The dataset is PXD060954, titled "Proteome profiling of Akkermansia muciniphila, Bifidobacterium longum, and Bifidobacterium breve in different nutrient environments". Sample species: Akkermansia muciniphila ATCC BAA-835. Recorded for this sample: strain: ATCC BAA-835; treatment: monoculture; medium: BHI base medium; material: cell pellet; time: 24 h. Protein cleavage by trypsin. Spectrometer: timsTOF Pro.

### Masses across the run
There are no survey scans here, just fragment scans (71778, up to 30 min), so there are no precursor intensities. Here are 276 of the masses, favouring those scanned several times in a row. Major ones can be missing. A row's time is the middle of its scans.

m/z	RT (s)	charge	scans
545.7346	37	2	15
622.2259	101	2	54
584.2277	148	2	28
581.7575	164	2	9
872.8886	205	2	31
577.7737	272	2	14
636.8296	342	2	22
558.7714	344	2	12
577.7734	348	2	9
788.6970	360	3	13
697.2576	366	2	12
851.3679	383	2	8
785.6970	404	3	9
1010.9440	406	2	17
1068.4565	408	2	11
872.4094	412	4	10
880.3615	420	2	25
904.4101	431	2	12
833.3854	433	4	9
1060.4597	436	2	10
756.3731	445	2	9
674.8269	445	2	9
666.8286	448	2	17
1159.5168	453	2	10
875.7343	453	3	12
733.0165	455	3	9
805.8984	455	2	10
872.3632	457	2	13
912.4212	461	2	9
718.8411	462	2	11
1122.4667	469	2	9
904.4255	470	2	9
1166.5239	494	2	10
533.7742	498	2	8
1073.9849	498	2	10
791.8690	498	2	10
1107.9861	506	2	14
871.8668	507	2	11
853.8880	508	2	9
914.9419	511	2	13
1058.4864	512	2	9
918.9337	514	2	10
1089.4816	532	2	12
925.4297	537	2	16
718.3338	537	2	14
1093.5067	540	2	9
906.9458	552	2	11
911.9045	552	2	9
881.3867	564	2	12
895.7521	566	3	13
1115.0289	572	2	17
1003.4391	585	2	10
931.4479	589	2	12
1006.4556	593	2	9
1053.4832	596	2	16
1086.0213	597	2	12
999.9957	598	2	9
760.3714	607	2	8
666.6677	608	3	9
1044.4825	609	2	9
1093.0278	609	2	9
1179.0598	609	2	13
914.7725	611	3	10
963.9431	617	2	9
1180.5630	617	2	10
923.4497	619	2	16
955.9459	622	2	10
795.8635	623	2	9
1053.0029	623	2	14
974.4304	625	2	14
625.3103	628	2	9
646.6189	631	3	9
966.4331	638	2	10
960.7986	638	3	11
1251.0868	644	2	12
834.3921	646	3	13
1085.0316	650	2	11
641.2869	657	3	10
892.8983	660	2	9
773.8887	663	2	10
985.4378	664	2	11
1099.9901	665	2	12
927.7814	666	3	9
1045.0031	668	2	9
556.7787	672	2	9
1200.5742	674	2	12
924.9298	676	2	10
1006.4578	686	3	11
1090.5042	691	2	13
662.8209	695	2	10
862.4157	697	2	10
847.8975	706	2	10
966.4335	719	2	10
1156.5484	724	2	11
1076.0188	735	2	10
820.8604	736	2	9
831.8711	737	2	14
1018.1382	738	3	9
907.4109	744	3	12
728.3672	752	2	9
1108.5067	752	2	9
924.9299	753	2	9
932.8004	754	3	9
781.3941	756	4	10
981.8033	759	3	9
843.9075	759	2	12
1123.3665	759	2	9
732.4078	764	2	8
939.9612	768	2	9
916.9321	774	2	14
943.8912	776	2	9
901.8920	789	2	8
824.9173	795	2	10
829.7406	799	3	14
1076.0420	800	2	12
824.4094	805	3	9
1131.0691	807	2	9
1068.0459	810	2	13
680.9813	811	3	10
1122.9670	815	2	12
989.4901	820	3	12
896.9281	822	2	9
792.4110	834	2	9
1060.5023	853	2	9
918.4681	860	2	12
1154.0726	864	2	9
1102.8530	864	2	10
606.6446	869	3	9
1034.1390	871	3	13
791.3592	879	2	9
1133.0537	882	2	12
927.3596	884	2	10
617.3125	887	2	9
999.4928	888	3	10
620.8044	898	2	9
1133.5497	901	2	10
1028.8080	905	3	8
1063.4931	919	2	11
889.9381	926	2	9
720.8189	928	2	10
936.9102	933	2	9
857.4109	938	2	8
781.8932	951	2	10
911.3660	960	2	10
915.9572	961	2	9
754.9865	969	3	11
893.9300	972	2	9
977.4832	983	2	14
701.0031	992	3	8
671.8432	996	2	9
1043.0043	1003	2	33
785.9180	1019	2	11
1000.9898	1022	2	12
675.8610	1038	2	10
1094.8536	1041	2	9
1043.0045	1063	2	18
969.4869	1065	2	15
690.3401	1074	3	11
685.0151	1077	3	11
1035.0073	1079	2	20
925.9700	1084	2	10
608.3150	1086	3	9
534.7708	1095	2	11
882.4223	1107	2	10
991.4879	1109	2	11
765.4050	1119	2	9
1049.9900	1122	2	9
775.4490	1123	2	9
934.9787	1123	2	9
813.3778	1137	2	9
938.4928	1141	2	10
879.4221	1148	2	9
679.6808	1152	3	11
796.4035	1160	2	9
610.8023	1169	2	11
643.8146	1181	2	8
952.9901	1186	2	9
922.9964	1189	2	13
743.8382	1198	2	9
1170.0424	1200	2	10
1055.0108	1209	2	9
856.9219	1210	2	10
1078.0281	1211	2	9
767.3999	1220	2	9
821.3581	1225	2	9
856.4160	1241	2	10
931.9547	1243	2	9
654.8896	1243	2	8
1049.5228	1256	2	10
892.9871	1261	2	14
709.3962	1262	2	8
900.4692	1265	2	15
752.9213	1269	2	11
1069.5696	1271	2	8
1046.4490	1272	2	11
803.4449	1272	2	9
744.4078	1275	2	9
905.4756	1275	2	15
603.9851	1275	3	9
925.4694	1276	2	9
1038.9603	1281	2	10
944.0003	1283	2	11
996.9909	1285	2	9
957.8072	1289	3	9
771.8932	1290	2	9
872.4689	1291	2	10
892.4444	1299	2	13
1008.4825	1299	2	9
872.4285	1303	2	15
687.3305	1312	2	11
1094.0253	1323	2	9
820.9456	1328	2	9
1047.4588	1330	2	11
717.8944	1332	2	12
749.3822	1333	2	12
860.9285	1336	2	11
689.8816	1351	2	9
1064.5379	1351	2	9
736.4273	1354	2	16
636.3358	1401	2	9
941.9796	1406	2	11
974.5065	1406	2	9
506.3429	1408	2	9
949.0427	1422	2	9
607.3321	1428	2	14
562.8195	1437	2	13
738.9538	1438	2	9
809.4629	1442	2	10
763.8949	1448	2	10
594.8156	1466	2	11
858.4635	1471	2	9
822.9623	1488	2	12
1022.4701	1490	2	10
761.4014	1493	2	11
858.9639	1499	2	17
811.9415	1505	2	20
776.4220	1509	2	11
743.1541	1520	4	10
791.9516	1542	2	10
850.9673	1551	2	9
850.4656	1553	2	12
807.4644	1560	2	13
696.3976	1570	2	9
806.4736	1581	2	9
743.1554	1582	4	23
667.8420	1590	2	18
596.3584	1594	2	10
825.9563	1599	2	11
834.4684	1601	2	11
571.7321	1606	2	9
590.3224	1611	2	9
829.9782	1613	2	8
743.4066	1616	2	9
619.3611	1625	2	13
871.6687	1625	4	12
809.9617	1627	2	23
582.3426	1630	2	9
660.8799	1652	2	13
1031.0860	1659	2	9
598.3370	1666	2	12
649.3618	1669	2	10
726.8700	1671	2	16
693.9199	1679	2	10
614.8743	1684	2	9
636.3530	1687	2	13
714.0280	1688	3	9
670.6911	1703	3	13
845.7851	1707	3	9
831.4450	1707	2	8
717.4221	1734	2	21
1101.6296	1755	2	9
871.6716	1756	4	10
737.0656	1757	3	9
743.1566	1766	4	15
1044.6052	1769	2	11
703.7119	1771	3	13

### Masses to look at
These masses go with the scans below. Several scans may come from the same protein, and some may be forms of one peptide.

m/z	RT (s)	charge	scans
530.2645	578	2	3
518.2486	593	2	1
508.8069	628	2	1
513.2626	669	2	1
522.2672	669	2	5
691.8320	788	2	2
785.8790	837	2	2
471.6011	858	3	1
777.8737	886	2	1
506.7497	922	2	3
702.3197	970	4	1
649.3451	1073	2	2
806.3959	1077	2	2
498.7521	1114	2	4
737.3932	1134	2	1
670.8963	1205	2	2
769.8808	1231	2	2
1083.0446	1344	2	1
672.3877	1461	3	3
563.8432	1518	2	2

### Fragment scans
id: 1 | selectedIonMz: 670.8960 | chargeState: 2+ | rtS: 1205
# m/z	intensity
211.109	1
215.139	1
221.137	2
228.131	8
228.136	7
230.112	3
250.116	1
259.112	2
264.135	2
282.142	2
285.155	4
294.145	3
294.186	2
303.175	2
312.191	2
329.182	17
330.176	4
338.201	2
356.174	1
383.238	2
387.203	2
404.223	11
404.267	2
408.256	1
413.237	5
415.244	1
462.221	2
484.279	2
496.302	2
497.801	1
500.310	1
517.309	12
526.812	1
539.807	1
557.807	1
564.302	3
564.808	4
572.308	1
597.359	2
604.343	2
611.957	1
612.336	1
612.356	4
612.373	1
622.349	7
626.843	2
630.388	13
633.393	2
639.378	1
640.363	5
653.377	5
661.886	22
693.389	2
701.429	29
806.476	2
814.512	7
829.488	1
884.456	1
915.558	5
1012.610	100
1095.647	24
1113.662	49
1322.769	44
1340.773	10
Leading candidate: VQTPTLAILTQR (almost certain, 99%)
From: DNA topoisomerase (Amuc_0898, B2UQJ6)
Explained peaks: 211.109 is b2-NH3, 215.139 is internal-TL, 228.136 is b2, 230.112 is internal-QT, 303.175 is y2, 312.191 is internal-PTL, 329.182 is b3, 387.203 is y3-NH3, 404.223 is y3, 413.237 is internal-TPTL, 497.801 is y9-H2O^2, 517.309 is y4, 612.356 is y11-H2O^2, 612.373 is y5-H2O, 622.349 is b6-H2O, 630.388 is y5, 640.363 is b6, 661.886 is prec-H2O^2, 693.389 is b7-H2O, 701.429 is y6, 806.476 is b8-H2O, 814.512 is y7, 915.558 is y8, 1012.610 is y9, 1095.647 is y10-H2O, 1113.662 is y10

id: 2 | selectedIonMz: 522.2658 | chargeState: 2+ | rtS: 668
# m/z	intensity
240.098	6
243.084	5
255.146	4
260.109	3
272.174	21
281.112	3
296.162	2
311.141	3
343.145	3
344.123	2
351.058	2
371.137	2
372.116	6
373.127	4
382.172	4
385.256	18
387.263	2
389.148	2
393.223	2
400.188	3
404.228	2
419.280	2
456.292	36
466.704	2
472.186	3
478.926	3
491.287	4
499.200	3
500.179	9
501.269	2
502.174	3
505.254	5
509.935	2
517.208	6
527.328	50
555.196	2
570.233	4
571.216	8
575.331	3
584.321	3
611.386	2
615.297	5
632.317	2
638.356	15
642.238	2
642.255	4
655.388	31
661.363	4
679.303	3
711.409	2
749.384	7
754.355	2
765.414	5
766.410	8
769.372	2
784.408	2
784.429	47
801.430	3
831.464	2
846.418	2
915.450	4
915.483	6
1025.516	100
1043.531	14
Leading candidate: QMEQAALPR (almost certain, 99%)
From: DNA topoisomerase (Amuc_0898, B2UQJ6)
Explained peaks: 243.084 is b2-NH3, 255.146 is y2-NH3, 260.109 is b2, 272.174 is y2, 371.137 is b3-H2O, 372.116 is b3-NH3, 385.256 is y3, 389.148 is b3, 456.292 is y4, 499.200 is b4-H2O, 500.179 is b4-NH3, 517.208 is b4, 527.328 is y5, 570.233 is b5-H2O, 571.216 is b5-NH3, 638.356 is y6-NH3, 642.255 is b6-NH3, 655.388 is y6, 754.355 is b7-H2O, 766.410 is y7-H2O, 784.429 is y7, 915.483 is y8, 1043.531 is prec

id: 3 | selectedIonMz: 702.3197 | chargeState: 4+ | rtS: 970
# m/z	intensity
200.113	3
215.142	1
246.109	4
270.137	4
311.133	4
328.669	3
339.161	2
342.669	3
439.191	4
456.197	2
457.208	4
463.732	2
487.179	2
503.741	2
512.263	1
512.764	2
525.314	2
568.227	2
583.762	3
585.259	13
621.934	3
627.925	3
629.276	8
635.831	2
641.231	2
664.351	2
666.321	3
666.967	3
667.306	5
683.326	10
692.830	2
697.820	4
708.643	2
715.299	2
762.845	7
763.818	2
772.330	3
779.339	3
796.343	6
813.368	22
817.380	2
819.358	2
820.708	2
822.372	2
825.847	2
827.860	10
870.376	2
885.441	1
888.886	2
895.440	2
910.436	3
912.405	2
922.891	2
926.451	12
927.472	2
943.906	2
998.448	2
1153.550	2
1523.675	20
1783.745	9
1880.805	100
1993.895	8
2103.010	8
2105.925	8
Leading candidate: EAQQQVELPEMELDC(cam)PSC(cam)HAHGLK (highly likely, 90%)
From: DNA topoisomerase (Amuc_0898, B2UQJ6)
Explained peaks: 311.133 is b3-H2O, 439.191 is b4-H2O, 457.208 is b4, 503.741 is y9^2, 525.314 is y5, 568.227 is b5-NH3, 583.762 is y10^2, 585.259 is b5, 666.321 is b6-H2O, 667.306 is b6-NH3, 697.820 is y12^2, 715.299 is internal-PEMELD, 796.343 is b7-NH3, 813.368 is b7, 819.358 is y14-NH3^2, 827.860 is y14^2, 926.451 is b8, 1523.675 is y13, 1783.745 is y15, 1880.805 is y16, 1993.895 is y17, 2105.925 is y18-NH3

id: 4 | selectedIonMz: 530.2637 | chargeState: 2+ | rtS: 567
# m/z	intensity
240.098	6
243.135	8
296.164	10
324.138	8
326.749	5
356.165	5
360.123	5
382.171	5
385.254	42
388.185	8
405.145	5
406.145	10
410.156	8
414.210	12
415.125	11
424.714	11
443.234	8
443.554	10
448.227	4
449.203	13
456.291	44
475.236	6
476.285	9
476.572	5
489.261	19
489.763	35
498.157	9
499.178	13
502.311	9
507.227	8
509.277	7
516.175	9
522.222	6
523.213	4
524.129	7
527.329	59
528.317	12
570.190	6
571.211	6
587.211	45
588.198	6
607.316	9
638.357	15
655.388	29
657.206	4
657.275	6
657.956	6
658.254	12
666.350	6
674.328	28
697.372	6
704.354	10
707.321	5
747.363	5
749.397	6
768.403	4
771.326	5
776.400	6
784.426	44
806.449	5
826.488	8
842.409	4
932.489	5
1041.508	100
Compared with scan 2, the neutral mass is about 16.00 Da heavier. Recurring here: that scan's y3, y4, y5, y6 and y7. Shifted by that mass: that scan's b3 to 405.145.
Leading candidate: QM(ox)EQAALPR (almost certain, 99%)
From: DNA topoisomerase (Amuc_0898, B2UQJ6)
Explained peaks: 385.254 is y3, 405.145 is b3, 456.291 is y4, 516.175 is b4-NH3, 527.329 is y5, 587.211 is b5-NH3, 638.357 is y6-NH3, 655.388 is y6, 658.254 is b6-NH3, 771.326 is b7-NH3, 784.426 is y7

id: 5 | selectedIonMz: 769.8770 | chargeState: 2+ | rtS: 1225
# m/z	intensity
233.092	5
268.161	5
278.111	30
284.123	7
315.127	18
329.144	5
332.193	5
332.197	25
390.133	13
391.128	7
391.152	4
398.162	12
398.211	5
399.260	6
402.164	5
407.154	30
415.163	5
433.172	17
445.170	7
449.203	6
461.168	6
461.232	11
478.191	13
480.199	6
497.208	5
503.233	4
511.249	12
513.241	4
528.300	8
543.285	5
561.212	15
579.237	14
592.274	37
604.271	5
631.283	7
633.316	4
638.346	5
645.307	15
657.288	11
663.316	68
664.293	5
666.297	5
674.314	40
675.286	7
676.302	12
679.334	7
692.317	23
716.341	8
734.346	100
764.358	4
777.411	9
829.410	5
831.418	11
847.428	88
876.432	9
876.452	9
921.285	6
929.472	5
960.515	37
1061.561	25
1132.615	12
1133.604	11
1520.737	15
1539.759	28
Leading candidate: YNEATLLAAMEGAGK (almost certain, 99%)
From: DNA topoisomerase (Amuc_0898, B2UQJ6)
Explained peaks: 278.111 is b2, 315.127 is internal-NEA, 332.193 is y4, 390.133 is b3-NH3, 399.260 is internal-ATLL, 407.154 is b3, 461.168 is b4-NH3, 461.232 is y5, 478.191 is b4, 579.237 is b5, 592.274 is y6, 645.307 is y7-H2O, 663.316 is y7, 674.314 is b6-H2O, 675.286 is b6-NH3, 679.334 is y14-H2O^2, 692.317 is b6, 716.341 is y8-H2O, 734.346 is y8, 829.410 is y9-H2O, 847.428 is y9, 876.452 is b8, 929.472 is b9-H2O, 960.515 is y10, 1061.561 is y11, 1132.615 is y12

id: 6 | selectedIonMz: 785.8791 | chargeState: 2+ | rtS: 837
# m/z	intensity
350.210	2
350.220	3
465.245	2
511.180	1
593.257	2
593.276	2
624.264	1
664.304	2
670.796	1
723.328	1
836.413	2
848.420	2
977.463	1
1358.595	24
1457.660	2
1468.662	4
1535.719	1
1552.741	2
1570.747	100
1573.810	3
Leading candidate: LVHDEELAAAMSER (almost certain, 99%)
From: DNA topoisomerase (Amuc_0898, B2UQJ6)
Explained peaks: 350.220 is b3, 465.245 is b4, 511.180 is internal-HDEE, 593.276 is y5, 664.304 is y6, 670.796 is y12-H2O^2, 723.328 is b6, 836.413 is b7, 848.420 is y8, 977.463 is y9, 1358.595 is y12, 1457.660 is y13, 1570.747 is prec

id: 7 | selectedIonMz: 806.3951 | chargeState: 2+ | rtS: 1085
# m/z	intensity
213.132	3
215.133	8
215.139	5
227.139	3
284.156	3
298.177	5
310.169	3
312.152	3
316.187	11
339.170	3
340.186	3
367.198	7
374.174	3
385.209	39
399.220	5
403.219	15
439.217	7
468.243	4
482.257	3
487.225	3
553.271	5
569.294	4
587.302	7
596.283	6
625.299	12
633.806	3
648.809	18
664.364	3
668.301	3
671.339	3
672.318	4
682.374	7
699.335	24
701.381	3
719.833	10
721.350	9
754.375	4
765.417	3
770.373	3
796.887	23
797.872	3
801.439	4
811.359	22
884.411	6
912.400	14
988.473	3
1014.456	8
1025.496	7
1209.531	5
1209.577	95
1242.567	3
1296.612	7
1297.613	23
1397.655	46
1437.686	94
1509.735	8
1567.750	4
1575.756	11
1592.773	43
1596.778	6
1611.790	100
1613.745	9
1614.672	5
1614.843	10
Leading candidate: TLTSPSLTGEWEYK (almost certain, 99%)
From: DNA topoisomerase (Amuc_0898, B2UQJ6)
Explained peaks: 215.139 is b2, 298.177 is b3-H2O, 316.187 is b3, 385.209 is b4-H2O, 403.219 is b4, 439.217 is y3, 482.257 is b5-H2O, 569.294 is b6-H2O, 587.302 is b6, 596.283 is y10-H2O^2, 625.299 is y4, 648.809 is y11^2, 682.374 is b7-H2O, 699.335 is y12^2, 801.439 is b8, 811.359 is y6, 912.400 is y7, 1025.496 is y8, 1209.577 is y10, 1296.612 is y11, 1397.655 is y12, 1611.790 is prec

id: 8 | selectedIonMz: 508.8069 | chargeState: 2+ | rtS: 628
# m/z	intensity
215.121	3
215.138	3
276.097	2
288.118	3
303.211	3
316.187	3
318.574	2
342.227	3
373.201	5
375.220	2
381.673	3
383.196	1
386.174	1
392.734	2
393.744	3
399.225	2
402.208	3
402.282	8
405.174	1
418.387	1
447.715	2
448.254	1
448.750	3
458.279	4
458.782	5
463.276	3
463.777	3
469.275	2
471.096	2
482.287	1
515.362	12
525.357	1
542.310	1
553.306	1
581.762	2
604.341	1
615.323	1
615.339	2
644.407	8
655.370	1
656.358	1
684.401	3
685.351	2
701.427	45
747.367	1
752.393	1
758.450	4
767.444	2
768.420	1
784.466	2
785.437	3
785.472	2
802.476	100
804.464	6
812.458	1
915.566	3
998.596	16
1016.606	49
Leading candidate: TLTGEIVKR (almost certain, 99%)
From: DNA topoisomerase (Amuc_0898, B2UQJ6)
Explained peaks: 215.138 is b2, 288.118 is internal-TGE, 303.211 is y2, 316.187 is b3, 392.734 is y7-H2O^2, 399.225 is internal-GEIV, 402.282 is y3, 458.279 is y8^2, 515.362 is y4, 615.339 is b6, 644.407 is y5, 684.401 is y6-NH3, 701.427 is y6, 784.466 is y7-H2O, 785.437 is y7-NH3, 802.476 is y7, 915.566 is y8, 1016.606 is prec

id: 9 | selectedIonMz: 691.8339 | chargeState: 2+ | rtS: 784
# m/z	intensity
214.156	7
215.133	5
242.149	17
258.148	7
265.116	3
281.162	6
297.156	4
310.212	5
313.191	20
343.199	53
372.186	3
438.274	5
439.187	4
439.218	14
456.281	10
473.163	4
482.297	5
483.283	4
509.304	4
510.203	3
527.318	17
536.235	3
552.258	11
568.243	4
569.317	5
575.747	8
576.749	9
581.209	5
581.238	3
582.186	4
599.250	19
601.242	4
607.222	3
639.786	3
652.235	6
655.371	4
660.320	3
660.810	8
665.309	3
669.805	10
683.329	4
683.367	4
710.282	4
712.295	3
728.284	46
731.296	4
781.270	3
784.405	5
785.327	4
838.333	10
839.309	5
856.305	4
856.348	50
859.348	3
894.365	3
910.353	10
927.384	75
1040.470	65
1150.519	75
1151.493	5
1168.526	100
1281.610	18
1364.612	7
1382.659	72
Leading candidate: TLQLAQEC(cam)YEK (almost certain, 99%)
From: DNA topoisomerase (Amuc_0898, B2UQJ6)
Explained peaks: 214.156 is internal-LQ-CO, 242.149 is internal-LQ, 343.199 is b3, 438.274 is b4-H2O, 439.218 is y3, 456.281 is b4, 509.304 is b5-H2O, 527.318 is b5, 581.238 is y4-H2O, 582.186 is internal-EC(cam)YE, 599.250 is y4, 655.371 is b6, 710.282 is y5-H2O, 728.284 is y5, 838.333 is y6-H2O, 856.348 is y6, 910.353 is y7-NH3, 927.384 is y7, 1040.470 is y8, 1150.519 is y9-H2O, 1151.493 is y9-NH3, 1168.526 is y9, 1281.610 is y10, 1382.659 is prec

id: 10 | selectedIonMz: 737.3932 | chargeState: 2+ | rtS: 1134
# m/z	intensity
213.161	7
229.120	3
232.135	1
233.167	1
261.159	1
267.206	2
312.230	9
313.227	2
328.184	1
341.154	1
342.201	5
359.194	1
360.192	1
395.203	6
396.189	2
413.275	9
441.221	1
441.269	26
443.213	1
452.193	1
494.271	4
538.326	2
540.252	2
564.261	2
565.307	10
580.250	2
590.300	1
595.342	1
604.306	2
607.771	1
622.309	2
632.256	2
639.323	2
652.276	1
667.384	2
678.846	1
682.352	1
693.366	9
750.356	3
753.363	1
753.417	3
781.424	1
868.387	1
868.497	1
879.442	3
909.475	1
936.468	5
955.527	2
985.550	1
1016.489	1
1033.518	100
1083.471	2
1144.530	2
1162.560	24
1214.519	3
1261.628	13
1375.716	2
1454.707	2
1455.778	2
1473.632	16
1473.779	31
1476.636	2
Leading candidate: VLVEPGWQAVYGR (almost certain, 99%)
From: DNA topoisomerase (Amuc_0898, B2UQJ6)
Explained peaks: 213.161 is b2, 229.120 is internal-VE, 312.230 is b3, 342.201 is internal-LVE, 395.203 is y3, 413.275 is a4, 441.269 is b4, 494.271 is y4, 538.326 is b5, 540.252 is internal-PGWQA, 565.307 is y5, 595.342 is b6, 622.309 is y11-H2O^2, 639.323 is internal-PGWQAV, 678.846 is y12-H2O^2, 693.366 is y6, 781.424 is b7, 879.442 is y7, 909.475 is b8, 936.468 is y8, 1016.489 is y9-NH3, 1033.518 is y9, 1162.560 is y10, 1261.628 is y11, 1473.779 is prec
Probable co-eluting peptide: FIMTNDYNFGPR, 2+, precursor 737.84. Ions: 261.159 is b2, 590.300 is y5, 753.363 is y6, 868.387 is y7, 1214.519 is y10

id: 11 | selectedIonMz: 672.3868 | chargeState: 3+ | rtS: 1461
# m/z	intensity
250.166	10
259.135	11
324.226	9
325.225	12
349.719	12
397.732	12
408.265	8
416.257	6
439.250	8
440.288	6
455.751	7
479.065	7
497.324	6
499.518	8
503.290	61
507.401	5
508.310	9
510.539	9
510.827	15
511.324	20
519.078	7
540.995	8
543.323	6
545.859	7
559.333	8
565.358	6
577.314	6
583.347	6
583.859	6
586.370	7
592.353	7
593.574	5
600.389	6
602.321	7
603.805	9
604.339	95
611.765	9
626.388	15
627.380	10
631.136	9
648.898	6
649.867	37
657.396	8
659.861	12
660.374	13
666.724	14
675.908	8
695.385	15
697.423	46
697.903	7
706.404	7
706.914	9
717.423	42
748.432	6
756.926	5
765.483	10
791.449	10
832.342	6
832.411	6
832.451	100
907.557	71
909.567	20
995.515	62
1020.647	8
Leading candidate: KPVTTVAPLLYDLTSLQR (almost certain, 99%)
From: DNA topoisomerase (Amuc_0898, B2UQJ6)
Explained peaks: 324.226 is internal-PLL, 325.225 is b3, 408.265 is b4-H2O, 416.257 is y3, 503.290 is y4, 510.827 is b10^2, 583.347 is b11-H2O^2, 592.353 is b11^2, 604.339 is y5, 626.388 is b6, 649.867 is b12^2, 659.861 is y11^2, 666.724 is prec-NH3^3, 695.385 is y12^2, 697.423 is b7, 697.903 is b13-NH3^2, 706.404 is b13^2, 717.423 is y6, 748.432 is b14-NH3^2, 756.926 is b14^2, 791.449 is b15-H2O^2, 832.451 is y7, 907.557 is b9, 995.515 is y8, 1020.647 is b10

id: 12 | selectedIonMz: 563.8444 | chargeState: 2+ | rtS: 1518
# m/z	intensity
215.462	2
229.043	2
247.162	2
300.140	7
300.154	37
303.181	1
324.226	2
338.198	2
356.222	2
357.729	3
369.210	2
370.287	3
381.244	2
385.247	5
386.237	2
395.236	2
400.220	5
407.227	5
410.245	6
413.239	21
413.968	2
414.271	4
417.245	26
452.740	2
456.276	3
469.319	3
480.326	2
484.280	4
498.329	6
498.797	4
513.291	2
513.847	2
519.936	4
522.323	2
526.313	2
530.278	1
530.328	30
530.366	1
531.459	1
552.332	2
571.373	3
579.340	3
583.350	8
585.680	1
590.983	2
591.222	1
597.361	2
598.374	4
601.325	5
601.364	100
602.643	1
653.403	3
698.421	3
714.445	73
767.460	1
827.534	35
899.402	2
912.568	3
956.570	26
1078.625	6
Leading candidate: GIELIALLER (almost certain, 99%)
From: DNA topoisomerase (Amuc_0898, B2UQJ6)
Explained peaks: 300.154 is b3, 357.729 is y6^2, 385.247 is a4, 400.220 is y3-NH3, 413.239 is b4, 414.271 is y7^2, 417.245 is y3, 530.328 is y4, 583.350 is y5-H2O, 597.361 is b6, 601.364 is y5, 714.445 is y6, 827.534 is y7, 956.570 is y8

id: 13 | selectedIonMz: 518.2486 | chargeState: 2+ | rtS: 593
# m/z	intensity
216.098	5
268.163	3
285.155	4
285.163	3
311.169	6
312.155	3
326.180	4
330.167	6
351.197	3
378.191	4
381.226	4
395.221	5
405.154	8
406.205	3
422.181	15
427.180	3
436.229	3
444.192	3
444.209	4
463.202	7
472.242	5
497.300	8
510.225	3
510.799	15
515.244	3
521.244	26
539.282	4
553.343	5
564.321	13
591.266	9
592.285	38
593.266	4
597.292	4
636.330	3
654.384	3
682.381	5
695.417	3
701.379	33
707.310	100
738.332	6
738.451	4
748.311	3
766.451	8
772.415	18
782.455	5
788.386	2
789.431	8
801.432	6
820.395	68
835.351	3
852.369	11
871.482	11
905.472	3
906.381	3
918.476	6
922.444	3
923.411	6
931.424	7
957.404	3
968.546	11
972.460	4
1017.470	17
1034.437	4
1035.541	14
Leading candidate: NTLDAVSC(cam)R (almost certain, 99%)
From: DNA topoisomerase (Amuc_0898, B2UQJ6)
Explained peaks: 216.098 is b2, 311.169 is b3-H2O, 312.155 is b3-NH3, 330.167 is internal-TLD, 405.154 is y3-NH3, 422.181 is y3, 427.180 is b4-NH3, 444.209 is b4, 515.244 is b5, 521.244 is y4, 592.285 is y5, 597.292 is b6-NH3, 707.310 is y6, 820.395 is y7

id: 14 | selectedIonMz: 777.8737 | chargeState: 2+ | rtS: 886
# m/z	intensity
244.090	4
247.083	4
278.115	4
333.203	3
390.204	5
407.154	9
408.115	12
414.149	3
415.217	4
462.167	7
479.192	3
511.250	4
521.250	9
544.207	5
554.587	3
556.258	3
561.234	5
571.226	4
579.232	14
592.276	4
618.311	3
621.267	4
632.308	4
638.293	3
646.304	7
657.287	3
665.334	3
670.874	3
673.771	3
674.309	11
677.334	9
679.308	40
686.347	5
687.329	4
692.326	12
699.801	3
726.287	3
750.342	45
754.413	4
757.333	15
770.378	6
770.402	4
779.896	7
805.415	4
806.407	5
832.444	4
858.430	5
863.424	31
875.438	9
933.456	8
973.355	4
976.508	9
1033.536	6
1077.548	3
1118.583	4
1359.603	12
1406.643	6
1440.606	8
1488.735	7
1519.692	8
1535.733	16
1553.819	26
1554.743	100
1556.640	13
Relative to scan 5, the neutral mass is about 15.99 Da heavier. Shared peaks include scan 5's b2, b3, b5 and b6. Shifted by that mass: that scan's y7 to 679.308, y8 to 750.342, y9 to 863.424, y10 to 976.508, y11 to 1077.548.
Leading candidate: YNEATLLAAM(ox)EGAGK (almost certain, 99%)
From: DNA topoisomerase (Amuc_0898, B2UQJ6)
Explained peaks: 278.115 is b2, 407.154 is b3, 415.217 is internal-EATL, 561.234 is b5-H2O, 579.232 is b5, 674.309 is b6-H2O, 679.308 is y7, 686.347 is y8-CH4SO, 687.329 is y14-H2O^2, 692.326 is b6, 750.342 is y8, 805.415 is b7, 858.430 is b8-H2O, 863.424 is y9, 976.508 is y10, 1077.548 is y11, 1554.743 is prec

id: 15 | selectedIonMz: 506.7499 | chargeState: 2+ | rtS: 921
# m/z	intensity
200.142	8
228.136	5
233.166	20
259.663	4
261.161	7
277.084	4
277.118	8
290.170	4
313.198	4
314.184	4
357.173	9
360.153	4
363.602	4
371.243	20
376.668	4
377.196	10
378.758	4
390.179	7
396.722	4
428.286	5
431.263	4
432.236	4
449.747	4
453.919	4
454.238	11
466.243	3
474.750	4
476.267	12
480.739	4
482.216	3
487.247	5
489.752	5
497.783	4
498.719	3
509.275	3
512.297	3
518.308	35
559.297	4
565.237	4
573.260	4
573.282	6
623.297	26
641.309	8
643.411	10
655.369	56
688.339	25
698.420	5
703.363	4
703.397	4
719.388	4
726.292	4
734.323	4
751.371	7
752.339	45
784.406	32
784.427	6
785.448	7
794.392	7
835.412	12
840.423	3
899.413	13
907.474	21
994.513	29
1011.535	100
Leading candidate: LFEM(ox)VMAR (almost certain, 99%)
From: DNA topoisomerase (Amuc_0898, B2UQJ6)
Explained peaks: 233.166 is a2, 261.161 is b2, 376.668 is y6^2, 377.196 is y3, 474.750 is prec-CH4SO^2, 476.267 is y4, 559.297 is y5-CH4SO, 623.297 is y5, 688.339 is y6-CH4SO, 734.323 is y6-H2O, 752.339 is y6, 835.412 is y7-CH4SO, 899.413 is y7

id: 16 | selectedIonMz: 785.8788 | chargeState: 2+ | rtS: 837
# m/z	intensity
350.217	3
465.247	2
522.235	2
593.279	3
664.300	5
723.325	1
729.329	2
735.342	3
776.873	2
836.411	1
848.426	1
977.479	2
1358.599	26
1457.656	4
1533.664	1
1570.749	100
Same precursor as scan 6 and at about the same time. The peaks in common include that scan's b6, b7, y5, y6, y8, y9, y12 and y13.
Leading candidate: LVHDEELAAAMSER (almost certain, 99%)
From: DNA topoisomerase (Amuc_0898, B2UQJ6)
Explained peaks: 350.217 is b3, 465.247 is b4, 522.235 is y4, 593.279 is y5, 664.300 is y6, 723.325 is b6, 729.329 is y13^2, 735.342 is y7, 776.873 is prec-H2O^2, 836.411 is b7, 848.426 is y8, 977.479 is y9, 1358.599 is y12, 1457.656 is y13, 1570.749 is prec

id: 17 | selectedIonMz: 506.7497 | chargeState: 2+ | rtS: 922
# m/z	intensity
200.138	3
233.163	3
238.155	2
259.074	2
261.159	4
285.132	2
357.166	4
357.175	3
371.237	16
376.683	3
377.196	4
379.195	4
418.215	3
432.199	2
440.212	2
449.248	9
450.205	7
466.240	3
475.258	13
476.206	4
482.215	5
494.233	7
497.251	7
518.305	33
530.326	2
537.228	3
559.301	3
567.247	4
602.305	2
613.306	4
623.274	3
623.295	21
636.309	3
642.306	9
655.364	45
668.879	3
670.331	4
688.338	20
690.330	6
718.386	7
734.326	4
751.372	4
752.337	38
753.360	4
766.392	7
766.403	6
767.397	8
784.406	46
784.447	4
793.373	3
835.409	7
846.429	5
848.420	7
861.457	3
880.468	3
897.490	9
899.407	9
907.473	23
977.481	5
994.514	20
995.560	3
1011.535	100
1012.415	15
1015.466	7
The same precursor as scan 15 and at about the same time. Recurring here: that scan's b2, y3, y5, y6 and y7.
Leading candidate: LFEM(ox)VMAR (highly likely, 95%)
From: DNA topoisomerase (Amuc_0898, B2UQJ6)
Explained peaks: 233.163 is a2, 261.159 is b2, 377.196 is y3, 450.205 is y7^2, 537.228 is b4, 559.301 is y5-CH4SO, 623.295 is y5, 636.309 is b5, 688.338 is y6-CH4SO, 734.326 is y6-H2O, 752.337 is y6, 835.409 is y7-CH4SO, 899.407 is y7

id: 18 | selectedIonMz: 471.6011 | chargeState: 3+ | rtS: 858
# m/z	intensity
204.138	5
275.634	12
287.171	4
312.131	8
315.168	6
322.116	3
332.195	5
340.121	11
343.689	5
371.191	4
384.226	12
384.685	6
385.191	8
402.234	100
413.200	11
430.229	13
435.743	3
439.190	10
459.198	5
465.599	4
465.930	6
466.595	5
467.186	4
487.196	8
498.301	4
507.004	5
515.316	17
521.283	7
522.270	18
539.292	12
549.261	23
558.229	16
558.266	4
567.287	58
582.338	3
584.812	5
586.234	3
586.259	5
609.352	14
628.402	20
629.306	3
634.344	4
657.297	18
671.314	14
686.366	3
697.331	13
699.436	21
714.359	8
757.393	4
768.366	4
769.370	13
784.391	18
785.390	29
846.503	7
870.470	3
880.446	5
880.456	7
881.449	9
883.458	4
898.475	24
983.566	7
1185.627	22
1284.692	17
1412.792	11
Leading candidate: KVSDHFAIIPTGK (almost certain, 99%)
From: DNA topoisomerase (Amuc_0898, B2UQJ6)
Explained peaks: 204.138 is y2, 275.634 is b5-NH3^2, 287.171 is y3-H2O, 332.195 is internal-FAI, 384.226 is y4-H2O, 384.685 is b7-NH3^2, 402.234 is y4, 413.200 is b4-NH3, 430.229 is b4, 439.190 is internal-VSDH, 465.599 is prec-H2O^3, 465.930 is prec-NH3^3, 487.196 is internal-SDHF, 515.316 is y5, 539.292 is a5, 567.287 is b5, 628.402 is y6, 634.344 is y12-NH3^2, 697.331 is b6-NH3, 699.436 is y7, 714.359 is b6, 757.393 is a7, 768.366 is b7-NH3, 785.390 is b7, 846.503 is y8, 880.456 is b8-H2O, 881.449 is b8-NH3, 898.475 is b8, 983.566 is y9, 1185.627 is y11, 1284.692 is y12, 1412.792 is prec

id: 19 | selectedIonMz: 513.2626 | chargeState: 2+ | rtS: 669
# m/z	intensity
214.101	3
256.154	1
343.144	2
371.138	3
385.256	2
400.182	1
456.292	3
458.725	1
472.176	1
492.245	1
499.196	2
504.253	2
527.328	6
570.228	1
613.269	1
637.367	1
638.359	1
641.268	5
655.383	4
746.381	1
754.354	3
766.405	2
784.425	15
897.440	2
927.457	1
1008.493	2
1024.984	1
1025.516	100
Leading candidate: QME(-h2o)QAALPR (less likely, 30%)
From: DNA topoisomerase (Amuc_0898, B2UQJ6), if the peptide is right
Explained peaks: 343.144 is a3, 371.138 is b3, 385.256 is y3, 456.292 is y4, 499.196 is b4, 504.253 is prec-H2O^2, 527.328 is y5, 570.228 is b5, 638.359 is y6-NH3, 641.268 is b6, 655.383 is y6, 754.354 is b7, 1025.516 is prec

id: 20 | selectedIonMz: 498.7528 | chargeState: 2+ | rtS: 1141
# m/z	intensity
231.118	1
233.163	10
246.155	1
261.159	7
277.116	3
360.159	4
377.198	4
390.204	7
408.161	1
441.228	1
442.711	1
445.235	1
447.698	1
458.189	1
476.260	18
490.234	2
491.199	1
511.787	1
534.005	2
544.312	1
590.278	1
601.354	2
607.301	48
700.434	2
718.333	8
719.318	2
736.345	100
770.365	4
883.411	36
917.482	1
Compared with scan 17, the neutral mass is about 15.99 Da lighter. Recurring here: scan 17's b2 and y3. Shifted by that mass: that scan's y5 to 607.301, y6 to 736.345, y7 to 883.411.
Leading candidate: LFEMVMAR (almost certain, 99%)
From: DNA topoisomerase (Amuc_0898, B2UQJ6)
Explained peaks: 233.163 is a2, 246.155 is y2, 261.159 is b2, 277.116 is internal-FE, 360.159 is y6-NH3^2, 377.198 is y3, 390.204 is b3, 476.260 is y4, 490.234 is prec-NH3^2, 491.199 is internal-EMVM, 590.278 is y5-NH3, 607.301 is y5, 718.333 is y6-H2O, 719.318 is y6-NH3, 736.345 is y6, 883.411 is y7

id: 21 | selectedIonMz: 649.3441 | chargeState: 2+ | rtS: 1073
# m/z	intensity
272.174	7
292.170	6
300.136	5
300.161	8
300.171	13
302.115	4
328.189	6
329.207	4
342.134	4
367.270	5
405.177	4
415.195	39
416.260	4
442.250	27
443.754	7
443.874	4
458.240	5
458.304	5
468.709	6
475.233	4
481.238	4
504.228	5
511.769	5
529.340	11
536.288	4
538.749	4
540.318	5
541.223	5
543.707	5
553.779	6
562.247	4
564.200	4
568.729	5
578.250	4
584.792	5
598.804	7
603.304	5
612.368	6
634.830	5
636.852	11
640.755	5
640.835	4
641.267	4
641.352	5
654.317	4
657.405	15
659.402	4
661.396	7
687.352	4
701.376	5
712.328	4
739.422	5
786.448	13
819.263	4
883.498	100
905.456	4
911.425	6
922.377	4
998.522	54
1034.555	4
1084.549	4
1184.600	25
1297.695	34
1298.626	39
Leading candidate: IWDPEQAAVIR (almost certain, 99%)
From: DNA topoisomerase (Amuc_0898, B2UQJ6)
Explained peaks: 272.174 is a2, 300.171 is b2, 329.207 is y6^2, 415.195 is b3, 442.250 is y8^2, 458.304 is y4, 529.340 is y5, 640.835 is prec-NH3^2, 657.405 is y6, 786.448 is y7, 883.498 is y8, 911.425 is b8, 998.522 is y9, 1184.600 is y10

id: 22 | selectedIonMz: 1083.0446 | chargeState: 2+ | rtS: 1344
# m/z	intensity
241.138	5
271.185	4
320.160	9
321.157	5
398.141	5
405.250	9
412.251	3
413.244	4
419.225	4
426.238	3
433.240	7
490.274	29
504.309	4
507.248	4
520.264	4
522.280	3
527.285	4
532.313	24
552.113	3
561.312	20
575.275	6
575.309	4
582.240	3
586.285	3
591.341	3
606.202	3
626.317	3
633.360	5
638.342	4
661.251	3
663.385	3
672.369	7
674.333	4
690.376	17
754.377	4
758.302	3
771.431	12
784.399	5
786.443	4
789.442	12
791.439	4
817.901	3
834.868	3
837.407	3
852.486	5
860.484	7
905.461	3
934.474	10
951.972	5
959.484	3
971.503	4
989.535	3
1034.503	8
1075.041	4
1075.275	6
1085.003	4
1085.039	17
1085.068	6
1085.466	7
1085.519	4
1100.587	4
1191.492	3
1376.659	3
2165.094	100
Leading candidate: VYGIVGTVAEQNPEFAPFAR (highly likely, 90%)
From: DNA topoisomerase (Amuc_0898, B2UQJ6)
Explained peaks: 320.160 is b3, 405.250 is a4, 433.240 is b4, 490.274 is y4, 532.313 is b5, 561.312 is y5, 672.369 is b7-H2O, 690.376 is b7, 771.431 is b8-H2O, 789.442 is b8, 860.484 is b9, 934.474 is y8, 951.972 is y18^2, 971.503 is b10-H2O, 989.535 is b10, 1376.659 is y12, 2165.094 is prec

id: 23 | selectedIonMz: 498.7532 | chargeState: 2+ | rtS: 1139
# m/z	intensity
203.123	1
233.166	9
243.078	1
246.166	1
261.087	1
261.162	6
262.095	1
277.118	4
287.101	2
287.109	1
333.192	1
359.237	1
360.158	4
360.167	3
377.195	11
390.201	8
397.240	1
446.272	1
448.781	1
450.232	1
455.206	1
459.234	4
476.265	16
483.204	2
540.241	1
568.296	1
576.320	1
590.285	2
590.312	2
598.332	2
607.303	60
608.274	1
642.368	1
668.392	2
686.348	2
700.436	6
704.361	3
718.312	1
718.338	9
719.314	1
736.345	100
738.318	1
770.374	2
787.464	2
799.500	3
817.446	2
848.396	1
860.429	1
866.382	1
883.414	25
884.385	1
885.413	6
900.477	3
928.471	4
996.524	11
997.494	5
Same precursor as scan 20 and at about the same time. Shared peaks include scan 20's b2, b3, y3, y4, y5, y6 and y7.
Leading candidate: LFEMVMAR (almost certain, 99%)
From: DNA topoisomerase (Amuc_0898, B2UQJ6)
Explained peaks: 233.166 is a2, 243.078 is internal-EM-H2O, 261.087 is internal-EM, 261.162 is b2, 277.118 is internal-FE, 360.158 is internal-EMV, 360.167 is y3-NH3, 377.195 is y3, 390.201 is b3, 459.234 is y4-NH3, 476.265 is y4, 607.303 is y5, 718.338 is y6-H2O, 719.314 is y6-NH3, 736.345 is y6, 866.382 is y7-NH3, 883.414 is y7

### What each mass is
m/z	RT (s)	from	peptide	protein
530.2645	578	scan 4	QM(ox)EQAALPR	DNA topoisomerase (B2UQJ6)
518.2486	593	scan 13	NTLDAVSC(cam)R	DNA topoisomerase (B2UQJ6)
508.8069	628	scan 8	TLTGEIVKR	DNA topoisomerase (B2UQJ6)
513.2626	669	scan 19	QME(-h2o)QAALPR (only a guess)	DNA topoisomerase (B2UQJ6), if the peptide is right
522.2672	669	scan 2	QMEQAALPR	DNA topoisomerase (B2UQJ6)
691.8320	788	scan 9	TLQLAQEC(cam)YEK	DNA topoisomerase (B2UQJ6)
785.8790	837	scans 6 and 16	LVHDEELAAAMSER	DNA topoisomerase (B2UQJ6)
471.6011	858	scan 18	KVSDHFAIIPTGK	DNA topoisomerase (B2UQJ6)
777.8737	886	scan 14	YNEATLLAAM(ox)EGAGK	DNA topoisomerase (B2UQJ6)
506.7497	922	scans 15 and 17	LFEM(ox)VMAR	DNA topoisomerase (B2UQJ6)
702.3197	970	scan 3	EAQQQVELPEMELDC(cam)PSC(cam)HAHGLK	DNA topoisomerase (B2UQJ6)
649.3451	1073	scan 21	IWDPEQAAVIR	DNA topoisomerase (B2UQJ6)
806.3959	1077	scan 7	TLTSPSLTGEWEYK	DNA topoisomerase (B2UQJ6)
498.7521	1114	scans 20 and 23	LFEMVMAR	DNA topoisomerase (B2UQJ6)
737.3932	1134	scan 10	VLVEPGWQAVYGR	DNA topoisomerase (B2UQJ6)
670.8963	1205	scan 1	VQTPTLAILTQR	DNA topoisomerase (B2UQJ6)
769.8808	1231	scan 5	YNEATLLAAMEGAGK	DNA topoisomerase (B2UQJ6)
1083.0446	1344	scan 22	VYGIVGTVAEQNPEFAPFAR	DNA topoisomerase (B2UQJ6)
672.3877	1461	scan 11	KPVTTVAPLLYDLTSLQR	DNA topoisomerase (B2UQJ6)
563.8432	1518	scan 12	GIELIALLER	DNA topoisomerase (B2UQJ6)

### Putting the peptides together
- Scans 1, 2, 3, 4, 5, 6, 7, 8, 9, 10, 11, 12, 13, 14, 15, 16, 17, 18, 20, 21, 22 and 23: 16 peptides of DNA topoisomerase (Amuc_0898, B2UQJ6). These scans cover residues 201-212, 260-270, 285-302, 315-325, 347-366, 385-397, 408-415, 451-463, 500-528, 562-571, 576-589, 592-600, 609-617 and 623-655 of its 869 residues. Scan 19 may belong here too.